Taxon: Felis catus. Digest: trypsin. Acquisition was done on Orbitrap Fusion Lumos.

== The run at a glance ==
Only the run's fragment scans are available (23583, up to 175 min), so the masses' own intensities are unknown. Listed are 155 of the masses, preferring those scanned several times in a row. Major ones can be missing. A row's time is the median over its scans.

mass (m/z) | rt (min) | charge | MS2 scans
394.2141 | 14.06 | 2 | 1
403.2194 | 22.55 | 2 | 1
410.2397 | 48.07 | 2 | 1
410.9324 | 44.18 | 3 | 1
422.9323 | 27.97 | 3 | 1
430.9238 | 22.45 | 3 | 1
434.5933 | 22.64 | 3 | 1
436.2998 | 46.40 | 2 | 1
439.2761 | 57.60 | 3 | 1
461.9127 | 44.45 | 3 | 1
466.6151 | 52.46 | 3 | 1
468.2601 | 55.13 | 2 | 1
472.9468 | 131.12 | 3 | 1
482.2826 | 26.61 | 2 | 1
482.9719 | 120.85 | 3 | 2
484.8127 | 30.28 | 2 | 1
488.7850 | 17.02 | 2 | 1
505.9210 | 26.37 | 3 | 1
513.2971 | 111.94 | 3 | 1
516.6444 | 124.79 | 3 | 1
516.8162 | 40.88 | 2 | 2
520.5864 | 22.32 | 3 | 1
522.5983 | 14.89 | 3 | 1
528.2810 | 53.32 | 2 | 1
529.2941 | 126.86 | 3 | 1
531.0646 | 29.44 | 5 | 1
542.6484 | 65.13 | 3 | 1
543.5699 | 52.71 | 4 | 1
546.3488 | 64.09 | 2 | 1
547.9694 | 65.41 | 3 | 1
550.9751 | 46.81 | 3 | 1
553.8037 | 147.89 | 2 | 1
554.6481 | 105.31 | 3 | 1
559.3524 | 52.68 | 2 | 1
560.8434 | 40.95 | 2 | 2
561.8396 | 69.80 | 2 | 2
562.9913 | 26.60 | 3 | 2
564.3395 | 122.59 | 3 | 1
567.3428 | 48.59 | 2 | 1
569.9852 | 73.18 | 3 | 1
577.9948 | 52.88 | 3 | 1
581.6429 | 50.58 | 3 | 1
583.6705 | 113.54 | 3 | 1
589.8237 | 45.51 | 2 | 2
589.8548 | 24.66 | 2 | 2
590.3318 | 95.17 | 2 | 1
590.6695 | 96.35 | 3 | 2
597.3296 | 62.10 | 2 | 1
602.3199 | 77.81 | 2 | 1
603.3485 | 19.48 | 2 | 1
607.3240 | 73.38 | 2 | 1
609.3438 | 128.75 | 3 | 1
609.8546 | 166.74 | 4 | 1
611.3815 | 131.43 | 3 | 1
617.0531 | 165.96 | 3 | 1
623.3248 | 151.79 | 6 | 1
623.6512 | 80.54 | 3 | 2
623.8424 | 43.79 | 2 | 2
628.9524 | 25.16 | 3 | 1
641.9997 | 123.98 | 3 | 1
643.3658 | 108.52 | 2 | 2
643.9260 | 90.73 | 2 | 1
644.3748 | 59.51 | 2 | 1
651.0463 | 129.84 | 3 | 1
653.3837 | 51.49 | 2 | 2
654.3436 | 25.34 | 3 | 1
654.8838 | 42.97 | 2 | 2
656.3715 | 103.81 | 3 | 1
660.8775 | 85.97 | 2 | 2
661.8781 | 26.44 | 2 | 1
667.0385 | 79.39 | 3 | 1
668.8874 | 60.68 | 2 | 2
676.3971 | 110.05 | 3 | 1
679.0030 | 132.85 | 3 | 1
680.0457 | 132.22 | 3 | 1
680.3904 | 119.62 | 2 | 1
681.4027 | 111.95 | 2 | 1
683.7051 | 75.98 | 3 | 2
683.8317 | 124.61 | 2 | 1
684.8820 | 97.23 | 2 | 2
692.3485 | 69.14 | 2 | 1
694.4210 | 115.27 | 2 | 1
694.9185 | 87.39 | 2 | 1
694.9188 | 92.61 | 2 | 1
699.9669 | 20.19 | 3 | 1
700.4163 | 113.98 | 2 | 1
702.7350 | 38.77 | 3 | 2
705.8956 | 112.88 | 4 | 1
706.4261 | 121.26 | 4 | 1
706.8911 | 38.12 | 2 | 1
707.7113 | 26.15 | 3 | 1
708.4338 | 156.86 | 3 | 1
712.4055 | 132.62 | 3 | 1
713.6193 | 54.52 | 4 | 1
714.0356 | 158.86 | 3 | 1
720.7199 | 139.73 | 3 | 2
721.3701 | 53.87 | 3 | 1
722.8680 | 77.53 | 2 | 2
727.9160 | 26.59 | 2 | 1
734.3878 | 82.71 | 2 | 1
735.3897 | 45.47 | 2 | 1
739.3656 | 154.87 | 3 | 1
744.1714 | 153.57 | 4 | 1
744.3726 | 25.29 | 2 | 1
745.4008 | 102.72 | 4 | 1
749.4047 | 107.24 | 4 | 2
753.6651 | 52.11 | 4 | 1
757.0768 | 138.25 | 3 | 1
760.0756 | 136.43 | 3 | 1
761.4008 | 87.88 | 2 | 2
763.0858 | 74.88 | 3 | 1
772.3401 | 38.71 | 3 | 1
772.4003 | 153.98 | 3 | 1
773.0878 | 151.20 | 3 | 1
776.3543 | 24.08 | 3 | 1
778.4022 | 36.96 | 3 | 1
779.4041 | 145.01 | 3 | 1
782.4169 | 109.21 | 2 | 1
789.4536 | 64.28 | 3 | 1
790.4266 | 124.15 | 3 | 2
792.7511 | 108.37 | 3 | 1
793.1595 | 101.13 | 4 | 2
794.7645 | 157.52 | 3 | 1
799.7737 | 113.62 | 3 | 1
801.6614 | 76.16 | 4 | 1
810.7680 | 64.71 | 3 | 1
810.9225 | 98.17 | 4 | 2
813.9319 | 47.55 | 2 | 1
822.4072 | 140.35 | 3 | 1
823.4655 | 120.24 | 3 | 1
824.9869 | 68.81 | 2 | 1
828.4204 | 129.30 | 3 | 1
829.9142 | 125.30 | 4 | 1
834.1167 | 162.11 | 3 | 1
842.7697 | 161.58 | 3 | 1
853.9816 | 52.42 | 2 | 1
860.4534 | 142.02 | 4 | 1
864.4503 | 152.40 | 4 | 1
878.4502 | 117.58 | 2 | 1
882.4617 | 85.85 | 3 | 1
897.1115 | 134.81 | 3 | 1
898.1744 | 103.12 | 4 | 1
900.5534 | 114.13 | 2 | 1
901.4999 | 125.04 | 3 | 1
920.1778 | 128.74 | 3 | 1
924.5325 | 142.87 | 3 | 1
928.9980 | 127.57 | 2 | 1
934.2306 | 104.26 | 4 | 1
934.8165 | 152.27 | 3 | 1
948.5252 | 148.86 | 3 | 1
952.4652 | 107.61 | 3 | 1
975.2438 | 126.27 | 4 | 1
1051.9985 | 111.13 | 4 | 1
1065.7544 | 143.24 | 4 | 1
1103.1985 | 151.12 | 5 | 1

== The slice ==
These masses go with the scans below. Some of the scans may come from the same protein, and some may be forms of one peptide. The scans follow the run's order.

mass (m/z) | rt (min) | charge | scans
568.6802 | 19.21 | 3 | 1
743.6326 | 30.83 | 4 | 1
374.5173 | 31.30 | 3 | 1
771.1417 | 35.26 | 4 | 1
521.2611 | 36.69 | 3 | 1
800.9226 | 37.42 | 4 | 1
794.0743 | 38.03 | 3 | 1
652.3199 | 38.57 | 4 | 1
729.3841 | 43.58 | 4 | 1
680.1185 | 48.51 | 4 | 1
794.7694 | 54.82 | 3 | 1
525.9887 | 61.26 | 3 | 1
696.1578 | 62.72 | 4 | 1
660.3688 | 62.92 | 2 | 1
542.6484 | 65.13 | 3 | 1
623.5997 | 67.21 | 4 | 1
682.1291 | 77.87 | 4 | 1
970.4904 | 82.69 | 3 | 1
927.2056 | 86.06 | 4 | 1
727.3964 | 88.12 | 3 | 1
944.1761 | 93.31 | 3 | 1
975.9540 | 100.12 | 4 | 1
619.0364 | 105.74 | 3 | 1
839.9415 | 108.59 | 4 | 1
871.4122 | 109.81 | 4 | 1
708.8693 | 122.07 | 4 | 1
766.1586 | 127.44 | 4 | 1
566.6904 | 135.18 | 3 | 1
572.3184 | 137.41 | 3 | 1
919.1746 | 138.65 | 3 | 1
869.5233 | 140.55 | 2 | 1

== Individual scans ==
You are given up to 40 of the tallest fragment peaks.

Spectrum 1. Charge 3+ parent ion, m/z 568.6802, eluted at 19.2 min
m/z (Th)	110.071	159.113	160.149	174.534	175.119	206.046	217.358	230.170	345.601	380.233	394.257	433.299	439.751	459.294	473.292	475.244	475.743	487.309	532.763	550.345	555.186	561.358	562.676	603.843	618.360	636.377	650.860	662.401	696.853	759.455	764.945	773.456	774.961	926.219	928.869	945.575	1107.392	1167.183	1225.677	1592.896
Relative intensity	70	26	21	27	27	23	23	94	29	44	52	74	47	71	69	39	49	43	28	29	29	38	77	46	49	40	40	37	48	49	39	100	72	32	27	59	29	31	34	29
Matched peaks: 433.299 is y2 +GK[TMT6plex]; 561.358 is y3 +Q; 662.401 is y4 +T; 759.455 is y5 +P; 380.233 is y5^2; 394.257 is b3^2 +[TMT6plex]-K[TMT6plex]AE; 945.575 is b5 +GT; 473.292 is b5^2; 636.377 is b8^2 +PTQ; 562.676 is precursor-H2O^3; 230.170 is intact tag
Rank 1: [TMT6plex]-K[TMT6plex]AEGTPTQGK[TMT6plex], probability 0.99
Source protein: Ribosome receptor lysine/proline rich domain-containing protein (RRBP1, A0ABI7VW53)

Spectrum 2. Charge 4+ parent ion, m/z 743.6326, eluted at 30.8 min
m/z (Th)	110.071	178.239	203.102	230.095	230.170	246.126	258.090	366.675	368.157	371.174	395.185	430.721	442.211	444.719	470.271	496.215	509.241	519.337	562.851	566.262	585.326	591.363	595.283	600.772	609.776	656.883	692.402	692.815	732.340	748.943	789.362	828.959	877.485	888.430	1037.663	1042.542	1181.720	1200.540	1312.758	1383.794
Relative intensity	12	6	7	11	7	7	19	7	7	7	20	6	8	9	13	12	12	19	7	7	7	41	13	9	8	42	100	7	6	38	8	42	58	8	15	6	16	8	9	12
Matched peaks: 470.271 is y4; 1037.663 is y7 +PLK[TMT6plex]; 519.337 is y7^2; 562.851 is y8^2 +S; 1181.720 is y9 +G; 591.363 is y9^2; 1312.758 is y10 +M; 656.883 is y10^2; 1383.794 is y11 +A; 692.402 is y11^2; 748.943 is y12^2 +I; 828.959 is y13^2 +C[Carbamidomethyl]; 877.485 is y14^2 +P; 585.326 is y14^3; 1042.542 is y17^2 +ENS; 368.157 is b3 +TEH; 496.215 is b4 +Q; 595.283 is b5 +V; 732.340 is b6 +H; 366.675 is b6^2; 789.362 is b7 +G; 395.185 is b7^2; 888.430 is b8 +V; 444.719 is b8^2; 509.241 is b9^2 +E; 566.262 is b10^2 +N; 609.776 is b11^2 +S; 1200.540 is b11-H2O; 600.772 is b11-H2O^2; 203.102 is a2; 230.095 is PC[Carbamidomethyl]-CO internal; 258.090 is PC[Carbamidomethyl] internal; 371.174 is PC[Carbamidomethyl]I internal; 442.211 is PC[Carbamidomethyl]IA internal; 110.071 is immonium H; 230.170 is intact tag
Rank 1: TEHQVHGVENSPC[Carbamidomethyl]IAMGSPLK[TMT6plex]PTPR, probability 0.99
Source protein: Cordon-bleu ubiquitin-like domain-containing protein (COBLL1, A0ABI7ZJ39)

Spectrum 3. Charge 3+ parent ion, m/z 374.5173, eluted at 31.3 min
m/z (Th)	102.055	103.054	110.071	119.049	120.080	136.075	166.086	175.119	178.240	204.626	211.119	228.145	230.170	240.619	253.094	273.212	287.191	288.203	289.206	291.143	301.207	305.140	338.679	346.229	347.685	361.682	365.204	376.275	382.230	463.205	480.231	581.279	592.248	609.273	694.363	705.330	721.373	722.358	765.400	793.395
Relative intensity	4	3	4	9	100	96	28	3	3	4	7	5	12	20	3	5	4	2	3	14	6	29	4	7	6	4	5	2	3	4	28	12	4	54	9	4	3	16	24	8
Matched peaks: 166.086 is y1 +F; 228.145 is b2 +AR; 365.204 is b3 +H; 480.231 is b4 +D; 240.619 is b4^2; 609.273 is b5 +E; 305.140 is b5^2; 722.358 is b6 +L; 361.682 is b6^2; 793.395 is b7 +A; 211.119 is b2-NH3; 463.205 is b4-NH3; 592.248 is b5-NH3; 705.330 is b6-NH3; 581.279 is a5; 694.363 is a6; 765.400 is a7; 253.094 is HD internal; 102.055 is immonium E; 110.071 is immonium H; 120.080 is immonium F; 136.075 is immonium Y
Rank 1: ARHDELAYF, probability 0.99
Source protein: Cystatin domain-containing protein (A0ABI7ZNN2)

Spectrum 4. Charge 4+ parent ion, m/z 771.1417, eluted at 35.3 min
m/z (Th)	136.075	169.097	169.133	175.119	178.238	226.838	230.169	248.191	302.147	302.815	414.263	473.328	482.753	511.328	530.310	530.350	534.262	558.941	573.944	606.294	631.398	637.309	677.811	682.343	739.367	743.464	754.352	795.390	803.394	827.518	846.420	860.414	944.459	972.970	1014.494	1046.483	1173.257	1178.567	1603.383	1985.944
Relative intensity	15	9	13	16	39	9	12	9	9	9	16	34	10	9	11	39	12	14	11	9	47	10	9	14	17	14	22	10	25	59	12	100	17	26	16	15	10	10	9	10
Matched peaks: 473.328 is y2 +PK[TMT6plex]; 530.350 is y3 +G; 631.398 is y4 +T; 827.518 is y6 +PV; 414.263 is y6^2; 482.753 is b6^2; 682.343 is b11^2; 739.367 is b12^2 +N; 803.394 is b13^2 +Q; 860.414 is b14^2 +N; 944.459 is b16^2 +PA; 972.970 is b17^2 +G; 1046.483 is b18^2 +M[Oxidation]; 169.097 is PA internal; 136.075 is immonium Y; 230.169 is intact tag
Rank 1: [TMT6plex]-REQGYTPSGTGNQNPAGM[Oxidation]YPVTGPK[TMT6plex], probability 0.99
Source protein: LIM zinc-binding domain-containing protein (LPP, A0ABI8AAJ6)

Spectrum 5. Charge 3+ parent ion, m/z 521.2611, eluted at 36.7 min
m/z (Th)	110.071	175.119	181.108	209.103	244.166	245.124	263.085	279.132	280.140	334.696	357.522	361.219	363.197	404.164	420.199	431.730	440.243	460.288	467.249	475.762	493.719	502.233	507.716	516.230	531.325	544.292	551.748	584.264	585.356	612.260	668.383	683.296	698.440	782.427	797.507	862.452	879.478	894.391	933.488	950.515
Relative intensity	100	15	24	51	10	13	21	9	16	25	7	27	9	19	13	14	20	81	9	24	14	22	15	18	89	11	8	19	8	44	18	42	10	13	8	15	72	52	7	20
Matched peaks: nothing assigned
Rank 1: no reliable match

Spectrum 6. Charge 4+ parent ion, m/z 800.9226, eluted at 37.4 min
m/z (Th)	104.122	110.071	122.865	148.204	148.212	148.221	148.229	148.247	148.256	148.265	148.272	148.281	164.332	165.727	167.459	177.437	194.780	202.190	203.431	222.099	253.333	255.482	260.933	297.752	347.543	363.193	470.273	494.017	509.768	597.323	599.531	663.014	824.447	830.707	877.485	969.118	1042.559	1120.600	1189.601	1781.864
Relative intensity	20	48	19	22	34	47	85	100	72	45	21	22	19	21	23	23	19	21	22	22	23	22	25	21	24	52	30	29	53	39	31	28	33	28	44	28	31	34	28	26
Compared with scan 2, this peptide measures about 229.16 Da heavier. The peaks in common include scan 2's y4, y14^2 and y17^2. Moved by the same mass, divided by the ion's charge: that scan's b3 to 597.323, b5 to 824.447, b7^2 to 509.768.
Matched peaks: 470.273 is y4; 877.485 is y14^2; 1042.559 is y17^2 +ENS; 1120.600 is y19^2 +GV; 597.323 is b3 +[TMT6plex]-TEH; 363.193 is b4^2 +Q; 824.447 is b5 +V; 509.768 is b7^2 +HG; 110.071 is immonium H
Rank 1: [TMT6plex]-TEHQVHGVENSPC[Carbamidomethyl]IAMGSPLK[TMT6plex]PTPR, probability 0.90
Source protein: Cordon-bleu ubiquitin-like domain-containing protein (COBLL1, A0ABI7ZJ39)

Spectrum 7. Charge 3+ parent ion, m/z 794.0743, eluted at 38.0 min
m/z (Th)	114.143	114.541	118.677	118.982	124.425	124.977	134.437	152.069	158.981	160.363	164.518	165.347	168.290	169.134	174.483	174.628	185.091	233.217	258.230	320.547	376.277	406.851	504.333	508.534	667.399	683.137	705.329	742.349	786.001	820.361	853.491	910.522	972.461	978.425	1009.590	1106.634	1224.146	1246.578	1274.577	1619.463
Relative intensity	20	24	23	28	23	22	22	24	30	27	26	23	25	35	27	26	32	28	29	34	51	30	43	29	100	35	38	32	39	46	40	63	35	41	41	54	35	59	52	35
Matched peaks: 376.277 is y1 +K[TMT6plex]; 504.333 is y2 +Q; 667.399 is y3 +Y; 853.491 is y5 +SV; 910.522 is y6 +G; 1009.590 is y7 +V; 1106.634 is y8 +P; 705.329 is b6; 820.361 is b7 +D; 978.425 is b9 +TG; 1274.577 is b12 +PQA; 1246.578 is a12
Rank 1: ESGRFQDTGPQAPVGSVYQK[TMT6plex], probability 0.99
Source protein: Drebrin like (A0ABI7X5Z9)

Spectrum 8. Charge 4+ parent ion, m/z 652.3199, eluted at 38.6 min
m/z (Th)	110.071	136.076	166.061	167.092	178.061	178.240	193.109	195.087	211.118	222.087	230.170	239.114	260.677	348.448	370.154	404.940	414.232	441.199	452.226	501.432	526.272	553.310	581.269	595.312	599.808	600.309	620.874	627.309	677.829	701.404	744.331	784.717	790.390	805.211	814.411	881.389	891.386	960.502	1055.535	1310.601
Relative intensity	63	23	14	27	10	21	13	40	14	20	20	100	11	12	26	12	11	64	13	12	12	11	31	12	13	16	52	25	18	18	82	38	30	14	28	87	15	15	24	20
Matched peaks: 452.226 is y3 +NYR; 581.269 is y4 +E; 744.331 is y5 +Y; 881.389 is y6 +H; 441.199 is y6^2; 239.114 is b2 +TH; 370.154 is b3 +M; 599.808 is b8^2; 211.118 is a2; 701.404 is DLK[TMT6plex]D internal; 110.071 is immonium H; 136.076 is immonium Y; 230.170 is intact tag; 600.309 is b8^2+i
Rank 1: THMQDLK[TMT6plex]DVTNNVHYENYR, probability 0.90
Source protein: Septin (SEPTIN7, A0ABI7WKN7)

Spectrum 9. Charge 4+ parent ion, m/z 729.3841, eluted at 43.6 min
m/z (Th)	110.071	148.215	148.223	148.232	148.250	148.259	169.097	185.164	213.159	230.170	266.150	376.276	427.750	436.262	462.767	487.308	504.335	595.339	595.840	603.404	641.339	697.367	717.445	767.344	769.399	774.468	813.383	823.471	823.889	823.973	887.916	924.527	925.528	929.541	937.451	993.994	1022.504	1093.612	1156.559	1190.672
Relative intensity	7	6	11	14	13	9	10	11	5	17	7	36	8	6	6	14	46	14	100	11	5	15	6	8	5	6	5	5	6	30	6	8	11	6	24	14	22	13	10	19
Matched peaks: 376.276 is y1 +K[TMT6plex]; 504.335 is y2 +Q; 603.404 is y3 +V; 717.445 is y4 +N; 774.468 is y5 +G; 436.262 is y6^2 +P; 213.159 is b2 +VL; 641.339 is b5 +QHY; 769.399 is b6 +Q; 937.451 is b13^2; 993.994 is b14^2 +L; 1022.504 is b15^2 +G; 1156.559 is b18^2 +PGN; 487.308 is y2-NH3; 427.750 is y6-NH3^2; 185.164 is a2; 110.071 is immonium H; 230.170 is intact tag
Rank 1: VLQHYQEC[Carbamidomethyl]DK[TMT6plex]VEDLGPGNVQK[TMT6plex], probability 0.99
Source protein: Mitochondrial carrier 2 (MTCH2, A0ABI7YAP6)

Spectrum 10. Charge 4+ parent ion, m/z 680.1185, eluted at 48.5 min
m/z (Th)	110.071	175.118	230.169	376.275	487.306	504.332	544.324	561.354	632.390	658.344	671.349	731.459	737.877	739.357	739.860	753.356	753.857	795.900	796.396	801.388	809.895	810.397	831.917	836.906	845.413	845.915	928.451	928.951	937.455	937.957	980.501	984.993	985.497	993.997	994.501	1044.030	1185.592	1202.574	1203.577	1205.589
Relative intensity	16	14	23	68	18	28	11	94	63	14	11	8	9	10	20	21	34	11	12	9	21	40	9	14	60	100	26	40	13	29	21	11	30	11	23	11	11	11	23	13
Matched peaks: 376.275 is y1 +K[TMT6plex]; 504.332 is y2 +Q; 561.354 is y3 +G; 632.390 is y4 +A; 731.459 is y5 +V; 753.356 is b11^2; 809.895 is b12^2 +L; 845.413 is b13^2 +A; 937.455 is b15^2 +PS; 993.997 is b16^2 +L; 487.306 is y2-NH3; 544.324 is y3-NH3; 801.388 is b12-NH3^2; 836.906 is b13-NH3^2; 928.451 is b15-H2O^2; 928.951 is b15-NH3^2; 984.993 is b16-H2O^2; 110.071 is immonium H; 230.169 is intact tag; 753.857 is b11^2+i; 810.397 is b12^2+i; 845.915 is b13^2+i; 994.501 is b16^2+i
Rank 1: TDTAESYK[TMT6plex]ENHLAPSLVAGQK[TMT6plex], probability 0.90
Source protein: Cordon-bleu ubiquitin-like domain-containing protein (COBLL1, A0ABI7ZJ39)

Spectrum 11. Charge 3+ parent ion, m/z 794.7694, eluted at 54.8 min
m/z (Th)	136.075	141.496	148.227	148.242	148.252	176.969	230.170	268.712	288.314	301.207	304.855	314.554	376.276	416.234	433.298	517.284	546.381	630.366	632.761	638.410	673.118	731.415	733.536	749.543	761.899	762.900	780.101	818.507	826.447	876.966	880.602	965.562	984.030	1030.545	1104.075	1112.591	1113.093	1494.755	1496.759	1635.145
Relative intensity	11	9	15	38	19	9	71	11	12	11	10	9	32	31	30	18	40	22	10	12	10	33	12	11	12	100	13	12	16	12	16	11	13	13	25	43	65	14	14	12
Matched peaks: 376.276 is y1 +K[TMT6plex]; 733.536 is y2 +K[TMT6plex]; 880.602 is y3 +F; 826.447 is y9^2; 876.966 is y10^2 +T; 984.030 is y12^2 +TL; 301.207 is b1 +[TMT6plex]-A; 416.234 is b2 +D; 517.284 is b3 +T; 630.366 is b4 +L; 731.415 is b5 +T; 230.170 is intact tag
Rank 1: [TMT6plex]-ADTLTPEEC[Carbamidomethyl]QQFK[TMT6plex]K[TMT6plex], probability 0.99
Source protein: Septin (SEPTIN7, A0ABI7WKN7)

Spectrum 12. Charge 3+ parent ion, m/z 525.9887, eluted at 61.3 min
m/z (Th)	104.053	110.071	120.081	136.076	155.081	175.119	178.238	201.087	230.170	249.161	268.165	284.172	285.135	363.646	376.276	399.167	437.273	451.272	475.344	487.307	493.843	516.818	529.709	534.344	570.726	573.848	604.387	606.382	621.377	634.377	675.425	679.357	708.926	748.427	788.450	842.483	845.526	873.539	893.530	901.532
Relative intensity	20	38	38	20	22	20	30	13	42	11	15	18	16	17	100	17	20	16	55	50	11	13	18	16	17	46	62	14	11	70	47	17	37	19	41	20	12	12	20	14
Matched peaks: 376.276 is y1 +K[TMT6plex]; 475.344 is y2 +V; 604.387 is y3 +E; 675.425 is y4 +A; 845.526 is y6 +GL; 487.307 is b2 +K[TMT6plex]E; 634.377 is b3 +F; 788.450 is b5 +PG; 901.532 is b6 +L; 451.272 is b6^2; 606.382 is a3; 873.539 is a6; 155.081 is PG internal; 201.087 is AE internal; 268.165 is PGL internal; 120.081 is immonium F; 230.170 is intact tag
Rank 1: K[TMT6plex]EFPGLAEVK[TMT6plex], probability 0.95
Source protein: protein disulfide-isomerase (TXNDC5, A0ABI7XHH0)

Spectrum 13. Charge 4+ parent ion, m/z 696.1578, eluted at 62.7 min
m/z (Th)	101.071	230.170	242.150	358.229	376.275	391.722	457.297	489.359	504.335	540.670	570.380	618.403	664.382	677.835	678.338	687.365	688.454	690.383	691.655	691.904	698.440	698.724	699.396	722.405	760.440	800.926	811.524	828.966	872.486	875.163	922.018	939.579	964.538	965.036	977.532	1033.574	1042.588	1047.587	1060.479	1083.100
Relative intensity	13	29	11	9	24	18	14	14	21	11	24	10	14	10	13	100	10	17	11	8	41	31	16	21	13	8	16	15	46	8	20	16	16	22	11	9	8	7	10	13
Matched peaks: 376.275 is y1 +K[TMT6plex]; 504.335 is y2 +Q; 688.454 is y4 +AL; 1033.574 is y7 +SEE; 760.440 is y9^2 +K[TMT6plex]E; 828.966 is y10^2 +H; 872.486 is y11^2 +S; 922.018 is y12^2 +V; 1042.588 is y14^2 +LQ; 358.229 is b1 +[TMT6plex]-Q; 457.297 is b2 +V; 570.380 is b3 +L; 698.440 is b4 +Q; 811.524 is b5 +L; 939.579 is b6 +Q; 540.670 is b10^3; 1047.587 is b14^2; 698.724 is b14^3; 1083.100 is b15^2 +A; 722.405 is b15^3; 977.532 is y13-NH3^2; 691.655 is precursor-H2O^4; 691.904 is precursor-NH3^4; 242.150 is LQ internal; 101.071 is immonium Q; 230.170 is intact tag
Rank 1: [TMT6plex]-QVLQLQVSHK[TMT6plex]ESEEALQK[TMT6plex], probability 0.99
Source protein: Ribosome receptor lysine/proline rich domain-containing protein (RRBP1, A0ABI7VW53)

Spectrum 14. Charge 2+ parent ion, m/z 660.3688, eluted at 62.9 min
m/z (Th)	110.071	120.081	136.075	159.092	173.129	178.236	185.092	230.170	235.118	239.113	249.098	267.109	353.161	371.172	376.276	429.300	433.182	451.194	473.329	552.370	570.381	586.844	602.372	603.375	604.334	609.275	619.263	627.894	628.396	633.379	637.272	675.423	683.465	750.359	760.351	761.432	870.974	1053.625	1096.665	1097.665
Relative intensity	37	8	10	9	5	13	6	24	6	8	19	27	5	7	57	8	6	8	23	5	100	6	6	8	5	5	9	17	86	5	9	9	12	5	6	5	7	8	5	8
Matched peaks: 376.276 is y1 +K[TMT6plex]; 473.329 is y2 +P; 570.381 is y3 +P; 683.465 is y4 +L; 1053.625 is y7 +PSW; 267.109 is b2 +[Acetyl]-SH; 451.194 is b4 +PS; 637.272 is b5 +W; 750.359 is b6 +L; 552.370 is y3-H2O; 586.844 is y8-H2O^2; 249.098 is b2-H2O; 433.182 is b4-H2O; 619.263 is b5-H2O; 239.113 is a2; 609.275 is a5; 185.092 is PS internal; 235.118 is HP internal; 353.161 is PSW-H2O internal; 371.172 is PSW internal; 110.071 is immonium H; 159.092 is immonium W; 230.170 is intact tag
Rank 1: [Acetyl]-SHPSWLPPK[TMT6plex], probability 0.99
Source protein: LIM zinc-binding domain-containing protein (LPP, A0ABI8AAJ6)

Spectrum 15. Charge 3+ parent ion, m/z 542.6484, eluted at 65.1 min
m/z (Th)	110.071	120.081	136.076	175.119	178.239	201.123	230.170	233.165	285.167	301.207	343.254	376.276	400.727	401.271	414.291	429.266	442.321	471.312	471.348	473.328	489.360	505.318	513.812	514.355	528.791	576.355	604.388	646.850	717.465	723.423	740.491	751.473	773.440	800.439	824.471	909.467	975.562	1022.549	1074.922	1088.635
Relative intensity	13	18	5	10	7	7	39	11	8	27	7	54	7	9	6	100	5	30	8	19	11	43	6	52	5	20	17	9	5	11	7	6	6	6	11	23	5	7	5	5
Matched peaks: 376.276 is y1 +K[TMT6plex]; 505.318 is y2 +E; 604.388 is y3 +V; 717.465 is y4 +I; 975.562 is y6 +EE; 1088.635 is y7 +L; 201.123 is b2 +VT; 909.467 is b8; 1022.549 is b9 +I; 110.071 is immonium H; 230.170 is intact tag
Rank 1: VTVTHLEEIVEK[TMT6plex], probability 0.99
Source protein: Ribosome receptor lysine/proline rich domain-containing protein (RRBP1, A0ABI7VW53)

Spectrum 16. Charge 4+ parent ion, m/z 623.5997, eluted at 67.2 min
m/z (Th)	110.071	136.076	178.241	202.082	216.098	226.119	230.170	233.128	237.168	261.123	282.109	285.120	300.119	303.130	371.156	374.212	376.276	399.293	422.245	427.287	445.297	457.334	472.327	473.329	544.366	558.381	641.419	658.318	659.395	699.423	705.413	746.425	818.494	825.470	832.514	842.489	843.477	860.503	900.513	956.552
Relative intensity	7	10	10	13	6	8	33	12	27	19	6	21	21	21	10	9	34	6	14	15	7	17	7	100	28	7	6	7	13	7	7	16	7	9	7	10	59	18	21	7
Matched peaks: 376.276 is y1 +K[TMT6plex]; 473.329 is y2 +P; 237.168 is y2^2; 544.366 is y3 +A; 659.395 is y4 +D; 746.425 is y5 +S; 843.477 is y6 +P; 422.245 is y6^2; 202.082 is b2 +SN; 303.130 is b3 +T; 860.503 is b6 +ISK[TMT6plex]; 825.470 is y6-H2O; 285.120 is b3-H2O; 842.489 is b6-H2O; 832.514 is a6; 216.098 is NT internal; 233.128 is PY-CO internal; 261.123 is PY internal; 282.109 is PSD-H2O internal; 300.119 is PSD internal; 371.156 is PSDA internal; 427.287 is SK[TMT6plex]-H2O internal; 445.297 is SK[TMT6plex] internal; 558.381 is ISK[TMT6plex] internal; 705.413 is SK[TMT6plex]PY internal; 136.076 is immonium Y; 230.170 is intact tag
Rank 1: SNTISK[TMT6plex]PYISNTLPSDAPK[TMT6plex], probability 0.99
Source protein: Cordon-bleu ubiquitin-like domain-containing protein (COBLL1, A0ABI7ZJ39)

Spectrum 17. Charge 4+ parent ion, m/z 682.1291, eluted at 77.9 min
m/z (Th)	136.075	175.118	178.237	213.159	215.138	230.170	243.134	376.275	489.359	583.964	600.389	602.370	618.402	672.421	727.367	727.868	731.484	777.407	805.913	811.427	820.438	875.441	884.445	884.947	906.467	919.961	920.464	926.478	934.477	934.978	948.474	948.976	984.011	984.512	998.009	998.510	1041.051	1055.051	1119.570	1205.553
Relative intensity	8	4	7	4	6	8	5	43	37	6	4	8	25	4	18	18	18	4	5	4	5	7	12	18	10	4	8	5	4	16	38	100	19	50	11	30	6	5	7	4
Matched peaks: 376.275 is y1 +K[TMT6plex]; 489.359 is y2 +I; 618.402 is y3 +E; 731.484 is y4 +L; 213.159 is b2 +IV; 811.427 is b7; 727.367 is b12^2; 884.445 is b16^2; 919.961 is b17^2 +A; 948.474 is b18^2 +G; 998.009 is b19^2 +V; 600.389 is y3-H2O; 875.441 is b16-H2O^2; 230.170 is intact tag; 727.868 is b12^2+i; 884.947 is b16^2+i; 920.464 is b17^2+i
Rank 1: IVSRPEELREEDVGTGAGVLEIK[TMT6plex], probability 0.90
Source protein: T-complex protein 1 subunit gamma (CCT3, A0ABI7XF76)

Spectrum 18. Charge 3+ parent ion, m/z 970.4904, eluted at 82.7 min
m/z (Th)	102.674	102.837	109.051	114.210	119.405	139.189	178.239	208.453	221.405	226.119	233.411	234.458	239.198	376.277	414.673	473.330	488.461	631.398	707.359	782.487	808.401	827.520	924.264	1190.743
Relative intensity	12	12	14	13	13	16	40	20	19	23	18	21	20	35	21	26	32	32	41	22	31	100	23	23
Compared with scan 4, this peptide measures about 172.09 Da lighter. Shared peaks include that scan's y2, y4 and y6.
Matched peaks: 376.277 is y1 +K[TMT6plex]; 473.330 is y2 +P; 631.398 is y4 +TG; 827.520 is y6 +PV; 707.359 is b4; 808.401 is b5 +T; 226.119 is PAG internal
Rank 1: [TMT6plex]-EQGYTPSGTGNQNPAGMYPVTGPK[TMT6plex], probability 0.90
Source protein: LIM zinc-binding domain-containing protein (LPP, A0ABI8AAJ6)

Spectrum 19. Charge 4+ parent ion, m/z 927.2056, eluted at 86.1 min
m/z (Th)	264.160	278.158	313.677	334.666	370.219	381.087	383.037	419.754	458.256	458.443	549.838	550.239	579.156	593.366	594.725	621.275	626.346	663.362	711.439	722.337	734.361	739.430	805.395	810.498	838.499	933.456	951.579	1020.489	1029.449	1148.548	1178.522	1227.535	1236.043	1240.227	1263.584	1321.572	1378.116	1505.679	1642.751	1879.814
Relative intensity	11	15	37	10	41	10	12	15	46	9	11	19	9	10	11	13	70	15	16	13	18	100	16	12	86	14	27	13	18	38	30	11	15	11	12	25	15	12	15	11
Matched peaks: 550.239 is y4; 621.275 is y5 +A; 734.361 is y6 +L; 805.395 is y7 +A; 933.456 is y8 +Q; 1020.489 is y9 +S; 1148.548 is y11 +GA; 1263.584 is y12 +D; 1505.679 is y14 +QN; 1029.449 is y18^2; 1178.522 is y21^2 +GQI; 1236.043 is y22^2 +N[Deamidated]; 1321.572 is y24^2 +GN; 1378.116 is y25^2 +I; 458.256 is b2 +[TMT6plex]-NN; 626.346 is b4 +PA; 739.430 is b5 +I; 838.499 is b6 +V; 951.579 is b7 +I; 1227.535 is y22-NH3^2; 711.439 is a5; 810.498 is a6
Rank 1: [TMT6plex]-NNPAIVIIGNN[Deamidated]GQIHYDHQNDGASQALASC[Carbamidomethyl]QR, probability 0.95
Source protein: L-type lectin-like domain-containing protein (LMAN1, A0ABI7XWC2)

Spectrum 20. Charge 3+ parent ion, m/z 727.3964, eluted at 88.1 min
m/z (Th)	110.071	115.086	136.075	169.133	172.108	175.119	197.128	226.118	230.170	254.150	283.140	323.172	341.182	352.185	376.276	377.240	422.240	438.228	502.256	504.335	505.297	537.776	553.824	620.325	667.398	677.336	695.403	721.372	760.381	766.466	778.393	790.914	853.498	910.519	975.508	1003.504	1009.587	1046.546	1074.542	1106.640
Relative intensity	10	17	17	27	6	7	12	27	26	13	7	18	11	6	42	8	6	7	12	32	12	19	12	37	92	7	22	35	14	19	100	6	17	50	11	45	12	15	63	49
Relative to scan 7, the neutral mass is about 200.03 Da lighter. The peaks in common include that scan's y1, y2, y3, y5, y6, y7 and y8. Shifted by that mass: scan 7's b6 to 505.297 (b2 here), b7 to 620.325 (b3 here), b9 to 778.393 (b5 here), b12 to 1074.542 (b8 here).
Matched peaks: 376.276 is y1 +K[TMT6plex]; 504.335 is y2 +Q; 667.398 is y3 +Y; 766.466 is y4 +V; 853.498 is y5 +S; 910.519 is y6 +G; 1009.587 is y7 +V; 1106.640 is y8 +P; 553.824 is y8^2; 377.240 is b1 +[TMT6plex]-F; 505.297 is b2 +Q; 620.325 is b3 +D; 721.372 is b4 +T; 778.393 is b5 +G; 1003.504 is b7 +PQ; 1074.542 is b8 +A; 760.381 is b5-H2O; 975.508 is a7; 1046.546 is a8; 169.133 is PV-CO internal; 197.128 is PV internal; 226.118 is PQ internal; 254.150 is PVG internal; 283.140 is GPQ internal; 341.182 is PVGS internal; 136.075 is immonium Y; 230.170 is intact tag
Rank 1: [TMT6plex]-FQDTGPQAPVGSVYQK[TMT6plex], probability 0.99
Source protein: Drebrin like (A0ABI7X5Z9)

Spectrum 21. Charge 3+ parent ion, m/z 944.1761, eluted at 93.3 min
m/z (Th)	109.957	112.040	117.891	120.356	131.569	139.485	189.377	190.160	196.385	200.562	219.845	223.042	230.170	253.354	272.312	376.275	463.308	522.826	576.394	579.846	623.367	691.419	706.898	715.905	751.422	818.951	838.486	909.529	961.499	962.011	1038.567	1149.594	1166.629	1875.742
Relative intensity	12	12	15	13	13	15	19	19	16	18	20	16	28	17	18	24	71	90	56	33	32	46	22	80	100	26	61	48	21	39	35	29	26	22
Matched peaks: 376.275 is y1 +K[TMT6plex]; 463.308 is y2 +S; 576.394 is y3 +I; 691.419 is y4 +D; 838.486 is y5 +F; 909.529 is y6 +A; 1038.567 is y7 +E; 1166.629 is y8 +Q; 522.826 is b5^2; 579.846 is b6^2 +N; 623.367 is b7^2 +S; 715.905 is b9^2 +QG; 751.422 is b10^2 +A; 961.499 is b13^2 +YQE; 1149.594 is y8-NH3; 706.898 is b9-H2O^2; 230.170 is intact tag
Rank 1: [TMT6plex]-K[TMT6plex]QTIDNSQGAYQEAFDISK[TMT6plex], probability 0.99
Source protein: 14-3-3 protein theta (YWHAB, A0ABI7VTP6)

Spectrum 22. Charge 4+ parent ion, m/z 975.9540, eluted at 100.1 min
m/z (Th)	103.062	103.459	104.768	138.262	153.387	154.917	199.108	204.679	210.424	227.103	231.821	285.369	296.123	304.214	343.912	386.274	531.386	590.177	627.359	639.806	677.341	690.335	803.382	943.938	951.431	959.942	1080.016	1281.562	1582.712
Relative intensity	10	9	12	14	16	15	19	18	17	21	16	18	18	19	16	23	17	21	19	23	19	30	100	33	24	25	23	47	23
Matched peaks: 1281.562 is y10; 1582.712 is y13 +PGF; 386.274 is b1 +[TMT6plex]-R; 639.806 is b10^2; 690.335 is b11^2 +T; 803.382 is b13^2 +PE; 959.942 is b16^2 +PES; 951.431 is b16-NH3^2; 1080.016 is b19-NH3^2; 199.108 is TP internal; 227.103 is PE internal
Rank 1: [TMT6plex]-RPASGADSFC[Carbamidomethyl]TPEPESLGSAAPGFPEQEEDELHR selected as M+1, probability 0.60
Source protein: Anion exchange protein (SLC4A2, A0ABI7ZZ76), if the peptide is right

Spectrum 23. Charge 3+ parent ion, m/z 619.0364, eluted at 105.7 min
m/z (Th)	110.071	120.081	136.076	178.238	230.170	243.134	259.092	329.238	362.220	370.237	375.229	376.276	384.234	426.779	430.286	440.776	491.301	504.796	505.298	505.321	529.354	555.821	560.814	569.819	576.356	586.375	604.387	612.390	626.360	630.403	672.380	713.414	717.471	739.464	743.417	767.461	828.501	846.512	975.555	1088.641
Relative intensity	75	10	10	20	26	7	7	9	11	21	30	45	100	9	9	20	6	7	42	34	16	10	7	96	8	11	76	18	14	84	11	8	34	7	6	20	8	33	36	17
Compared with scan 15, this peptide measures about 229.16 Da heavier. Recurring here: scan 15's y1, y2, y3, y4, y6 and y7. Moved by the same mass: scan 15's b2 to 430.286.
Matched peaks: 376.276 is y1 +K[TMT6plex]; 505.321 is y2 +E; 604.387 is y3 +V; 717.471 is y4 +I; 846.512 is y5 +E; 975.555 is y6 +E; 1088.641 is y7 +L; 713.414 is y10^2 +VTH; 329.238 is b1 +[TMT6plex]-V; 430.286 is b2 +T; 529.354 is b3 +V; 630.403 is b4 +T; 767.461 is b5 +H; 384.234 is b5^2; 440.776 is b6^2 +L; 505.298 is b7^2 +E; 569.819 is b8^2 +E; 626.360 is b9^2 +I; 586.375 is y3-H2O; 828.501 is y5-H2O; 612.390 is b4-H2O; 375.229 is b5-H2O^2; 560.814 is b8-H2O^2; 739.464 is a5; 243.134 is LE internal; 259.092 is EE internal; 110.071 is immonium H; 230.170 is intact tag
Rank 1: [TMT6plex]-VTVTHLEEIVEK[TMT6plex], probability 0.99
Source protein: Ribosome receptor lysine/proline rich domain-containing protein (RRBP1, A0ABI7VW53)

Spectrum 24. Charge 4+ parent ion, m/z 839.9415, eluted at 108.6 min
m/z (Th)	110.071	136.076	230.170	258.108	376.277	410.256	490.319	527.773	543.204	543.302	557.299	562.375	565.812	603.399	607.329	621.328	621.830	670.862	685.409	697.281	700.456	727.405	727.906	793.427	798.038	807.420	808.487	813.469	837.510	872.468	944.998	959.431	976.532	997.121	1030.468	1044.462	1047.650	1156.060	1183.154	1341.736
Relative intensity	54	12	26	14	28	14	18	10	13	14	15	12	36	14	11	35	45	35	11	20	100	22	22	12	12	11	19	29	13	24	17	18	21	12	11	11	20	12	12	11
Matched peaks: 376.277 is y1 +K[TMT6plex]; 490.319 is y2 +N; 603.399 is y3 +L; 700.456 is y4 +P; 837.510 is y5 +H; 1047.650 is y7 +PL; 872.468 is y14^2; 685.409 is b5; 813.469 is b6 +Q; 976.532 is b7 +Y; 557.299 is b8^2 +H; 621.328 is b9^2 +Q; 670.862 is b10^2 +V; 727.405 is b11^2 +L; 807.420 is b12^2 +C[Carbamidomethyl]; 258.108 is EQ internal; 543.204 is PSQDD internal; 110.071 is immonium H; 136.076 is immonium Y; 230.170 is intact tag; 621.830 is b9^2+i; 727.906 is b11^2+i
Rank 1: [TMT6plex]-LAAAEQYHQVLC[Carbamidomethyl]PGPSQDDPLHPLNK[TMT6plex], probability 0.99
Source protein: Protein-lysine N-trimethyltransferase SMYD5 (SMYD5, A0ABI7X7Z5)

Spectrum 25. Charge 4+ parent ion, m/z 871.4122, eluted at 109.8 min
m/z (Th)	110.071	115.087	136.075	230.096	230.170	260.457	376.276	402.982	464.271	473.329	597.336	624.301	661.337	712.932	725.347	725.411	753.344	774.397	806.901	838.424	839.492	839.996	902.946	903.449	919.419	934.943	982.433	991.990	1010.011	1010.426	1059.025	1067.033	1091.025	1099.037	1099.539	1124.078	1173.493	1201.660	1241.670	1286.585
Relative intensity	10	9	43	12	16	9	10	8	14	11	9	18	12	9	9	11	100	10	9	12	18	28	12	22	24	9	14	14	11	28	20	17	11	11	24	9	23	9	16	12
Matched peaks: 661.337 is y5; 934.943 is y13^2; 1099.037 is y16^2 +NTL; 464.271 is b2 +[TMT6plex]-AY; 624.301 is b3 +C[Carbamidomethyl]; 753.344 is b4 +E; 1010.426 is b6 +PC[Carbamidomethyl]; 1173.493 is b7 +Y; 1286.585 is b8 +I; 597.336 is y5-CH4SO; 1201.660 is y8-CH4SO; 902.946 is y13-CH4SO^2; 1067.033 is y16-CH4SO^2; 725.347 is a4; 982.433 is a6; 136.075 is immonium Y; 230.170 is intact tag; 903.449 is y13-CH4SO^2+i; 1099.539 is y16^2+i
Rank 1: [TMT6plex]-AYC[Carbamidomethyl]EPC[Carbamidomethyl]YINTLEQC[Carbamidomethyl]SVC[Carbamidomethyl]SK[TMT6plex]PIM[Oxidation]ER, probability 0.90
Source protein: LIM zinc-binding domain-containing protein (LPP, A0ABI8AAJ6)

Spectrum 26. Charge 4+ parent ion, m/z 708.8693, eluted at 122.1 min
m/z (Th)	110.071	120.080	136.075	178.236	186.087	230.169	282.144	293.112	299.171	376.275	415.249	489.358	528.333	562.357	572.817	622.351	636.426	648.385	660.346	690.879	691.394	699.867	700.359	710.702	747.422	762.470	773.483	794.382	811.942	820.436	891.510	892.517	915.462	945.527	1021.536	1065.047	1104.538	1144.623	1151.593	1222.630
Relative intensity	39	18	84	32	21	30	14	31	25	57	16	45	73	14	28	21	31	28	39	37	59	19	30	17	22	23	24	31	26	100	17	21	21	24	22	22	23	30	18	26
Matched peaks: 376.275 is y1 +K[TMT6plex]; 489.358 is y2 +I; 636.426 is y3 +F; 773.483 is y4 +H; 945.527 is y6 +GD; 1144.623 is y8 +AQ; 572.817 is y8^2; 622.351 is y9^2 +V; 690.879 is y10^2 +H; 747.422 is y11^2 +L; 811.942 is y12^2 +E; 1021.536 is y16^2; 1065.047 is y17^2 +S; 186.087 is b2 +QG; 299.171 is b3 +L; 282.144 is b3-NH3; 293.112 is YE internal; 110.071 is immonium H; 120.080 is immonium F; 136.075 is immonium Y; 230.169 is intact tag
Rank 1: QGLYELSASNFELHVAQGDHFIK[TMT6plex], probability 0.99
Source protein: protein disulfide-isomerase (TXNDC5, A0ABI7XHH0)

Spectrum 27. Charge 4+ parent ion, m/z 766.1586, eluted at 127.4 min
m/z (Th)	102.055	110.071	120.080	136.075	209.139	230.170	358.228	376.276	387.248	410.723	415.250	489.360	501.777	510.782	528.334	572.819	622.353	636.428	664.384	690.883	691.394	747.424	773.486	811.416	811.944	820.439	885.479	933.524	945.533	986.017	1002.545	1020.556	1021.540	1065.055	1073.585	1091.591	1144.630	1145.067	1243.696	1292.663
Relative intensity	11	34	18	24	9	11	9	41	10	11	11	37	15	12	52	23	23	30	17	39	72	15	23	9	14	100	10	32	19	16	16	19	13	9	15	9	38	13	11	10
Against scan 26, this peptide measures about 229.16 Da heavier. Recurring here: scan 26's y8, y8^2, y9^2, y10^2, y11^2, y12^2, y16^2 and y17^2. Moved by the same mass: scan 26's b2 to 415.250, b3 to 528.334.
Matched peaks: 376.276 is y1 +K[TMT6plex]; 489.360 is y2 +I; 636.428 is y3 +F; 773.486 is y4 +H; 387.248 is y4^2; 945.533 is y6 +GD; 1073.585 is y7 +Q; 1144.630 is y8 +A; 572.819 is y8^2; 1243.696 is y9 +V; 622.353 is y9^2; 690.883 is y10^2 +H; 747.424 is y11^2 +L; 811.944 is y12^2 +E; 885.479 is y13^2 +F; 986.017 is y15^2 +SN; 1021.540 is y16^2 +A; 1065.055 is y17^2 +S; 358.228 is b1 +[TMT6plex]-Q; 415.250 is b2 +G; 528.334 is b3 +L; 691.394 is b4 +Y; 820.439 is b5 +E; 933.524 is b6 +L; 1020.556 is b7 +S; 1091.591 is b8 +A; 1292.663 is b10 +SN; 1145.067 is b19^2; 1002.545 is b7-H2O; 102.055 is immonium E; 110.071 is immonium H; 120.080 is immonium F; 136.075 is immonium Y; 230.170 is intact tag
Rank 1: [TMT6plex]-QGLYELSASNFELHVAQGDHFIK[TMT6plex], probability 0.99
Source protein: protein disulfide-isomerase (TXNDC5, A0ABI7XHH0)

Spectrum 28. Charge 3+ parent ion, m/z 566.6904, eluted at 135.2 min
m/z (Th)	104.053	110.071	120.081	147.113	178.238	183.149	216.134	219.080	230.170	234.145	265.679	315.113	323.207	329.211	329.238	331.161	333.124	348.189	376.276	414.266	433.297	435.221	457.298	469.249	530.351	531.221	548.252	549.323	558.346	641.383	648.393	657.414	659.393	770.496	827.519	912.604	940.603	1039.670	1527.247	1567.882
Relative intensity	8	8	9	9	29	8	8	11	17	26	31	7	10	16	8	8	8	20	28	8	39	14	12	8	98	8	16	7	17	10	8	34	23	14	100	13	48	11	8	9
Matched peaks: 376.276 is y1 +K[TMT6plex]; 433.297 is y2 +G; 530.351 is y3 +P; 265.679 is y3^2; 659.393 is y4 +E; 329.238 is b1 +[TMT6plex]-V; 457.298 is b2 +Q; 558.346 is b3 +T; 657.414 is b4 +V; 770.496 is b5 +L; 827.519 is b6 +G; 940.603 is b7 +L; 1039.670 is b8 +V; 641.383 is y4-H2O; 912.604 is a7; 230.170 is intact tag
Rank 1: [TMT6plex]-VQTVLGLVEPGK[TMT6plex], probability 0.99
Source protein: N-acetyltaurine hydrolase (PTER, A0ABI7YS32)

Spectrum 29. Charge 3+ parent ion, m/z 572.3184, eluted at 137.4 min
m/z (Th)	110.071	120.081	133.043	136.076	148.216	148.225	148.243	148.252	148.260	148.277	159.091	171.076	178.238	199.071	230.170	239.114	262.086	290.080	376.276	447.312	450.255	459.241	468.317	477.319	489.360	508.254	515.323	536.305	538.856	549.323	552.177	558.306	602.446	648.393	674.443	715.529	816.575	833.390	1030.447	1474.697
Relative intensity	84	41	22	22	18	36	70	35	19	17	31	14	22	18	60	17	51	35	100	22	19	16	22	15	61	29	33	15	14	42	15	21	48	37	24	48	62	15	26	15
Matched peaks: 376.276 is y1 +K[TMT6plex]; 489.360 is y2 +L; 602.446 is y3 +L; 715.529 is y4 +L; 816.575 is y5 +T; 477.319 is y6^2 +H; 290.080 is b2 +C[Carbamidomethyl]E; 552.177 is b4 +FD; 468.317 is y6-H2O^2; 133.043 is a1; 262.086 is a2; 239.114 is HT internal; 110.071 is immonium H; 120.081 is immonium F; 230.170 is intact tag
Rank 1: C[Carbamidomethyl]EFDPLHTLLLK[TMT6plex], probability 0.99
Source protein: Cordon-bleu ubiquitin-like domain-containing protein (COBLL1, A0ABI7ZJ39)

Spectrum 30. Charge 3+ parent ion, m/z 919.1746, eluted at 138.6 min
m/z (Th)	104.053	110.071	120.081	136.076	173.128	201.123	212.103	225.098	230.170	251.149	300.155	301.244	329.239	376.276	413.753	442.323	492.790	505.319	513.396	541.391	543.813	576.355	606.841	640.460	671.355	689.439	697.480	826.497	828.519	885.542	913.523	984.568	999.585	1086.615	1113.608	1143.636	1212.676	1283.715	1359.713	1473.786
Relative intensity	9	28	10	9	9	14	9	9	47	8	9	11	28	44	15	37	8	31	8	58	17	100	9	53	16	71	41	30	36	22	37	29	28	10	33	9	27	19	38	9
Matched peaks: 376.276 is y1 +K[TMT6plex]; 505.319 is y2 +E; 576.355 is y3 +A; 689.439 is y4 +L; 826.497 is y5 +H; 413.753 is y5^2; 913.523 is y6 +S; 984.568 is y7 +A; 492.790 is y7^2; 1113.608 is y8 +E; 1212.676 is y9 +V; 606.841 is y9^2; 1283.715 is y10 +A; 329.239 is b1 +[TMT6plex]-V; 442.323 is b2 +L; 541.391 is b3 +V; 640.460 is b4 +V; 697.480 is b5 +G; 828.519 is b6 +M; 885.542 is b7 +G; 999.585 is b8 +N; 1086.615 is b9 +S; 1143.636 is b10 +G; 1359.713 is b12 +TD; 301.244 is a1; 513.396 is a3; 225.098 is SH internal; 251.149 is HL internal; 300.155 is DIA internal; 104.053 is immonium M; 110.071 is immonium H; 230.170 is intact tag
Rank 1: [TMT6plex]-VLVVGMGNSGTDIAVEASHLAEK[TMT6plex], probability 0.99
Source protein: Dimethylaniline monooxygenase [N-oxide-forming] (FMO1, A0ABI7WAA9)

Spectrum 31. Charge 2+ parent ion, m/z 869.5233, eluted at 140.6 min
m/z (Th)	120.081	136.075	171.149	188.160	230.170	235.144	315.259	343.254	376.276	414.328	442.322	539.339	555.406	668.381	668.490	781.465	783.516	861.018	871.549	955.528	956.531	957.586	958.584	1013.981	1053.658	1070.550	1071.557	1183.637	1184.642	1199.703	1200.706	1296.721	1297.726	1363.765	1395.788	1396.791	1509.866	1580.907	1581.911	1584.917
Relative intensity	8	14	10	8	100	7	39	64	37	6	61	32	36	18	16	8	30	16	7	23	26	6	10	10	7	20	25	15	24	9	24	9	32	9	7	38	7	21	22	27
Matched peaks: 376.276 is y1 +K[TMT6plex]; 539.339 is y2 +Y; 668.381 is y3 +E; 781.465 is y4 +L; 955.528 is y6 +SS; 1070.550 is y7 +D; 1183.637 is y8 +L; 1296.721 is y9 +L; 1395.788 is y10 +V; 343.254 is b1 +[TMT6plex]-I; 442.322 is b2 +V; 555.406 is b3 +L; 668.490 is b4 +L; 783.516 is b5 +D; 957.586 is b7 +SS; 1199.703 is b9 +LE; 315.259 is a1; 414.328 is a2; 136.075 is immonium Y; 230.170 is intact tag; 956.531 is y6+i; 1071.557 is y7+i
Rank 1: [TMT6plex]-IVLLDSSLEYK[TMT6plex], probability 0.99
Source protein: T-complex protein 1 subunit gamma (CCT3, A0ABI7XF76)

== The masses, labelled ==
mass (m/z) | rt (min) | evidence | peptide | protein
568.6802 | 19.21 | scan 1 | [TMT6plex]-K[TMT6plex]AEGTPTQGK[TMT6plex] | RRBP1
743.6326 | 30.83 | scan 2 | TEHQVHGVENSPC[Carbamidomethyl]IAMGSPLK[TMT6plex]PTPR | COBLL1
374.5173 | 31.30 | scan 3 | ARHDELAYF | Cystatin domain-containing protein (A0ABI7ZNN2)
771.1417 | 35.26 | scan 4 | [TMT6plex]-REQGYTPSGTGNQNPAGM[Oxidation]YPVTGPK[TMT6plex] | LPP
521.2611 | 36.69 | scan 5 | no label | -
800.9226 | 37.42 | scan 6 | [TMT6plex]-TEHQVHGVENSPC[Carbamidomethyl]IAMGSPLK[TMT6plex]PTPR | COBLL1
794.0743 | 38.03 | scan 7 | ESGRFQDTGPQAPVGSVYQK[TMT6plex] | Drebrin like (A0ABI7X5Z9)
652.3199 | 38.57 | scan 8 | THMQDLK[TMT6plex]DVTNNVHYENYR | SEPTIN7
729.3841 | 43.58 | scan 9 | VLQHYQEC[Carbamidomethyl]DK[TMT6plex]VEDLGPGNVQK[TMT6plex] | MTCH2
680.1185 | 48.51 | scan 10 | TDTAESYK[TMT6plex]ENHLAPSLVAGQK[TMT6plex] | COBLL1
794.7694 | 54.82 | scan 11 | [TMT6plex]-ADTLTPEEC[Carbamidomethyl]QQFK[TMT6plex]K[TMT6plex] | SEPTIN7
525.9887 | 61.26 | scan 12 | K[TMT6plex]EFPGLAEVK[TMT6plex] | TXNDC5
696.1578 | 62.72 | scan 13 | [TMT6plex]-QVLQLQVSHK[TMT6plex]ESEEALQK[TMT6plex] | RRBP1
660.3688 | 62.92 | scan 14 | [Acetyl]-SHPSWLPPK[TMT6plex] | LPP
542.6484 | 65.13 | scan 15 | VTVTHLEEIVEK[TMT6plex] | RRBP1
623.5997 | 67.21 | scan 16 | SNTISK[TMT6plex]PYISNTLPSDAPK[TMT6plex] | COBLL1
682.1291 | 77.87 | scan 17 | IVSRPEELREEDVGTGAGVLEIK[TMT6plex] | CCT3
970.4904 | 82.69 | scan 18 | [TMT6plex]-EQGYTPSGTGNQNPAGMYPVTGPK[TMT6plex] | LPP
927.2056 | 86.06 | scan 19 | [TMT6plex]-NNPAIVIIGNN[Deamidated]GQIHYDHQNDGASQALASC[Carbamidomethyl]QR | LMAN1
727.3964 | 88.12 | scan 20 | [TMT6plex]-FQDTGPQAPVGSVYQK[TMT6plex] | Drebrin like (A0ABI7X5Z9)
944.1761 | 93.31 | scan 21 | [TMT6plex]-K[TMT6plex]QTIDNSQGAYQEAFDISK[TMT6plex] | YWHAB
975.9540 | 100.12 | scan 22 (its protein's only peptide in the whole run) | [TMT6plex]-RPASGADSFC[Carbamidomethyl]TPEPESLGSAAPGFPEQEEDELHR selected as M+1 (uncertain) | SLC4A2, if the peptide is right (rests on one peptide)
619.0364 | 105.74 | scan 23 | [TMT6plex]-VTVTHLEEIVEK[TMT6plex] | RRBP1
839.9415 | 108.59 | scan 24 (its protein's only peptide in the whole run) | [TMT6plex]-LAAAEQYHQVLC[Carbamidomethyl]PGPSQDDPLHPLNK[TMT6plex] | SMYD5 (rests on one peptide)
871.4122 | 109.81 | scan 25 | [TMT6plex]-AYC[Carbamidomethyl]EPC[Carbamidomethyl]YINTLEQC[Carbamidomethyl]SVC[Carbamidomethyl]SK[TMT6plex]PIM[Oxidation]ER | LPP
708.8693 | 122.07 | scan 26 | QGLYELSASNFELHVAQGDHFIK[TMT6plex] | TXNDC5
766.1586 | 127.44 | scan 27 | [TMT6plex]-QGLYELSASNFELHVAQGDHFIK[TMT6plex] | TXNDC5
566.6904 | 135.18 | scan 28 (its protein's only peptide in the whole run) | [TMT6plex]-VQTVLGLVEPGK[TMT6plex] | PTER (rests on one peptide)
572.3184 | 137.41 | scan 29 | C[Carbamidomethyl]EFDPLHTLLLK[TMT6plex] | COBLL1
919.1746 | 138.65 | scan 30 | [TMT6plex]-VLVVGMGNSGTDIAVEASHLAEK[TMT6plex] | FMO1
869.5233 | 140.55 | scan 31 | [TMT6plex]-IVLLDSSLEYK[TMT6plex] | CCT3

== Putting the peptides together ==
- Scans 1, 13, 15 and 23: 3 peptides of Ribosome receptor lysine/proline rich domain-containing protein (RRBP1, A0ABI7VW53). These scans cover residues 646-655, 942-959 and 1264-1275 of its 1502 residues.
- Scans 2, 6, 10, 16 and 29: 4 peptides of Cordon-bleu ubiquitin-like domain-containing protein (COBLL1, A0ABI7ZJ39). These scans cover residues 209-220, 302-320, 638-658 and 873-897 of its 1197 residues.
- Scans 4, 14, 18 and 25: 4 peptides of LIM zinc-binding domain-containing protein (LPP, A0ABI8AAJ6). These scans cover residues 25-33, 353-377 and 488-511 of its 637 residues.
- Scans 7 and 20: 2 peptides of Drebrin like (A0ABI7X5Z9). These scans cover residues 250-269 of its 536 residues.
- Scans 8 and 11: 2 peptides of Septin (SEPTIN7, A0ABI7WKN7). These scans cover residues 196-209 and 292-310 of its 444 residues.
- Scans 12, 26 and 27: 2 peptides of protein disulfide-isomerase (TXNDC5, A0ABI7XHH0). These scans cover residues 192-214 and 368-377 of its 434 residues.
- Scans 17 and 31: 2 peptides of T-complex protein 1 subunit gamma (CCT3, A0ABI7XF76). These scans cover residues 238-248 and 331-353 of its 545 residues.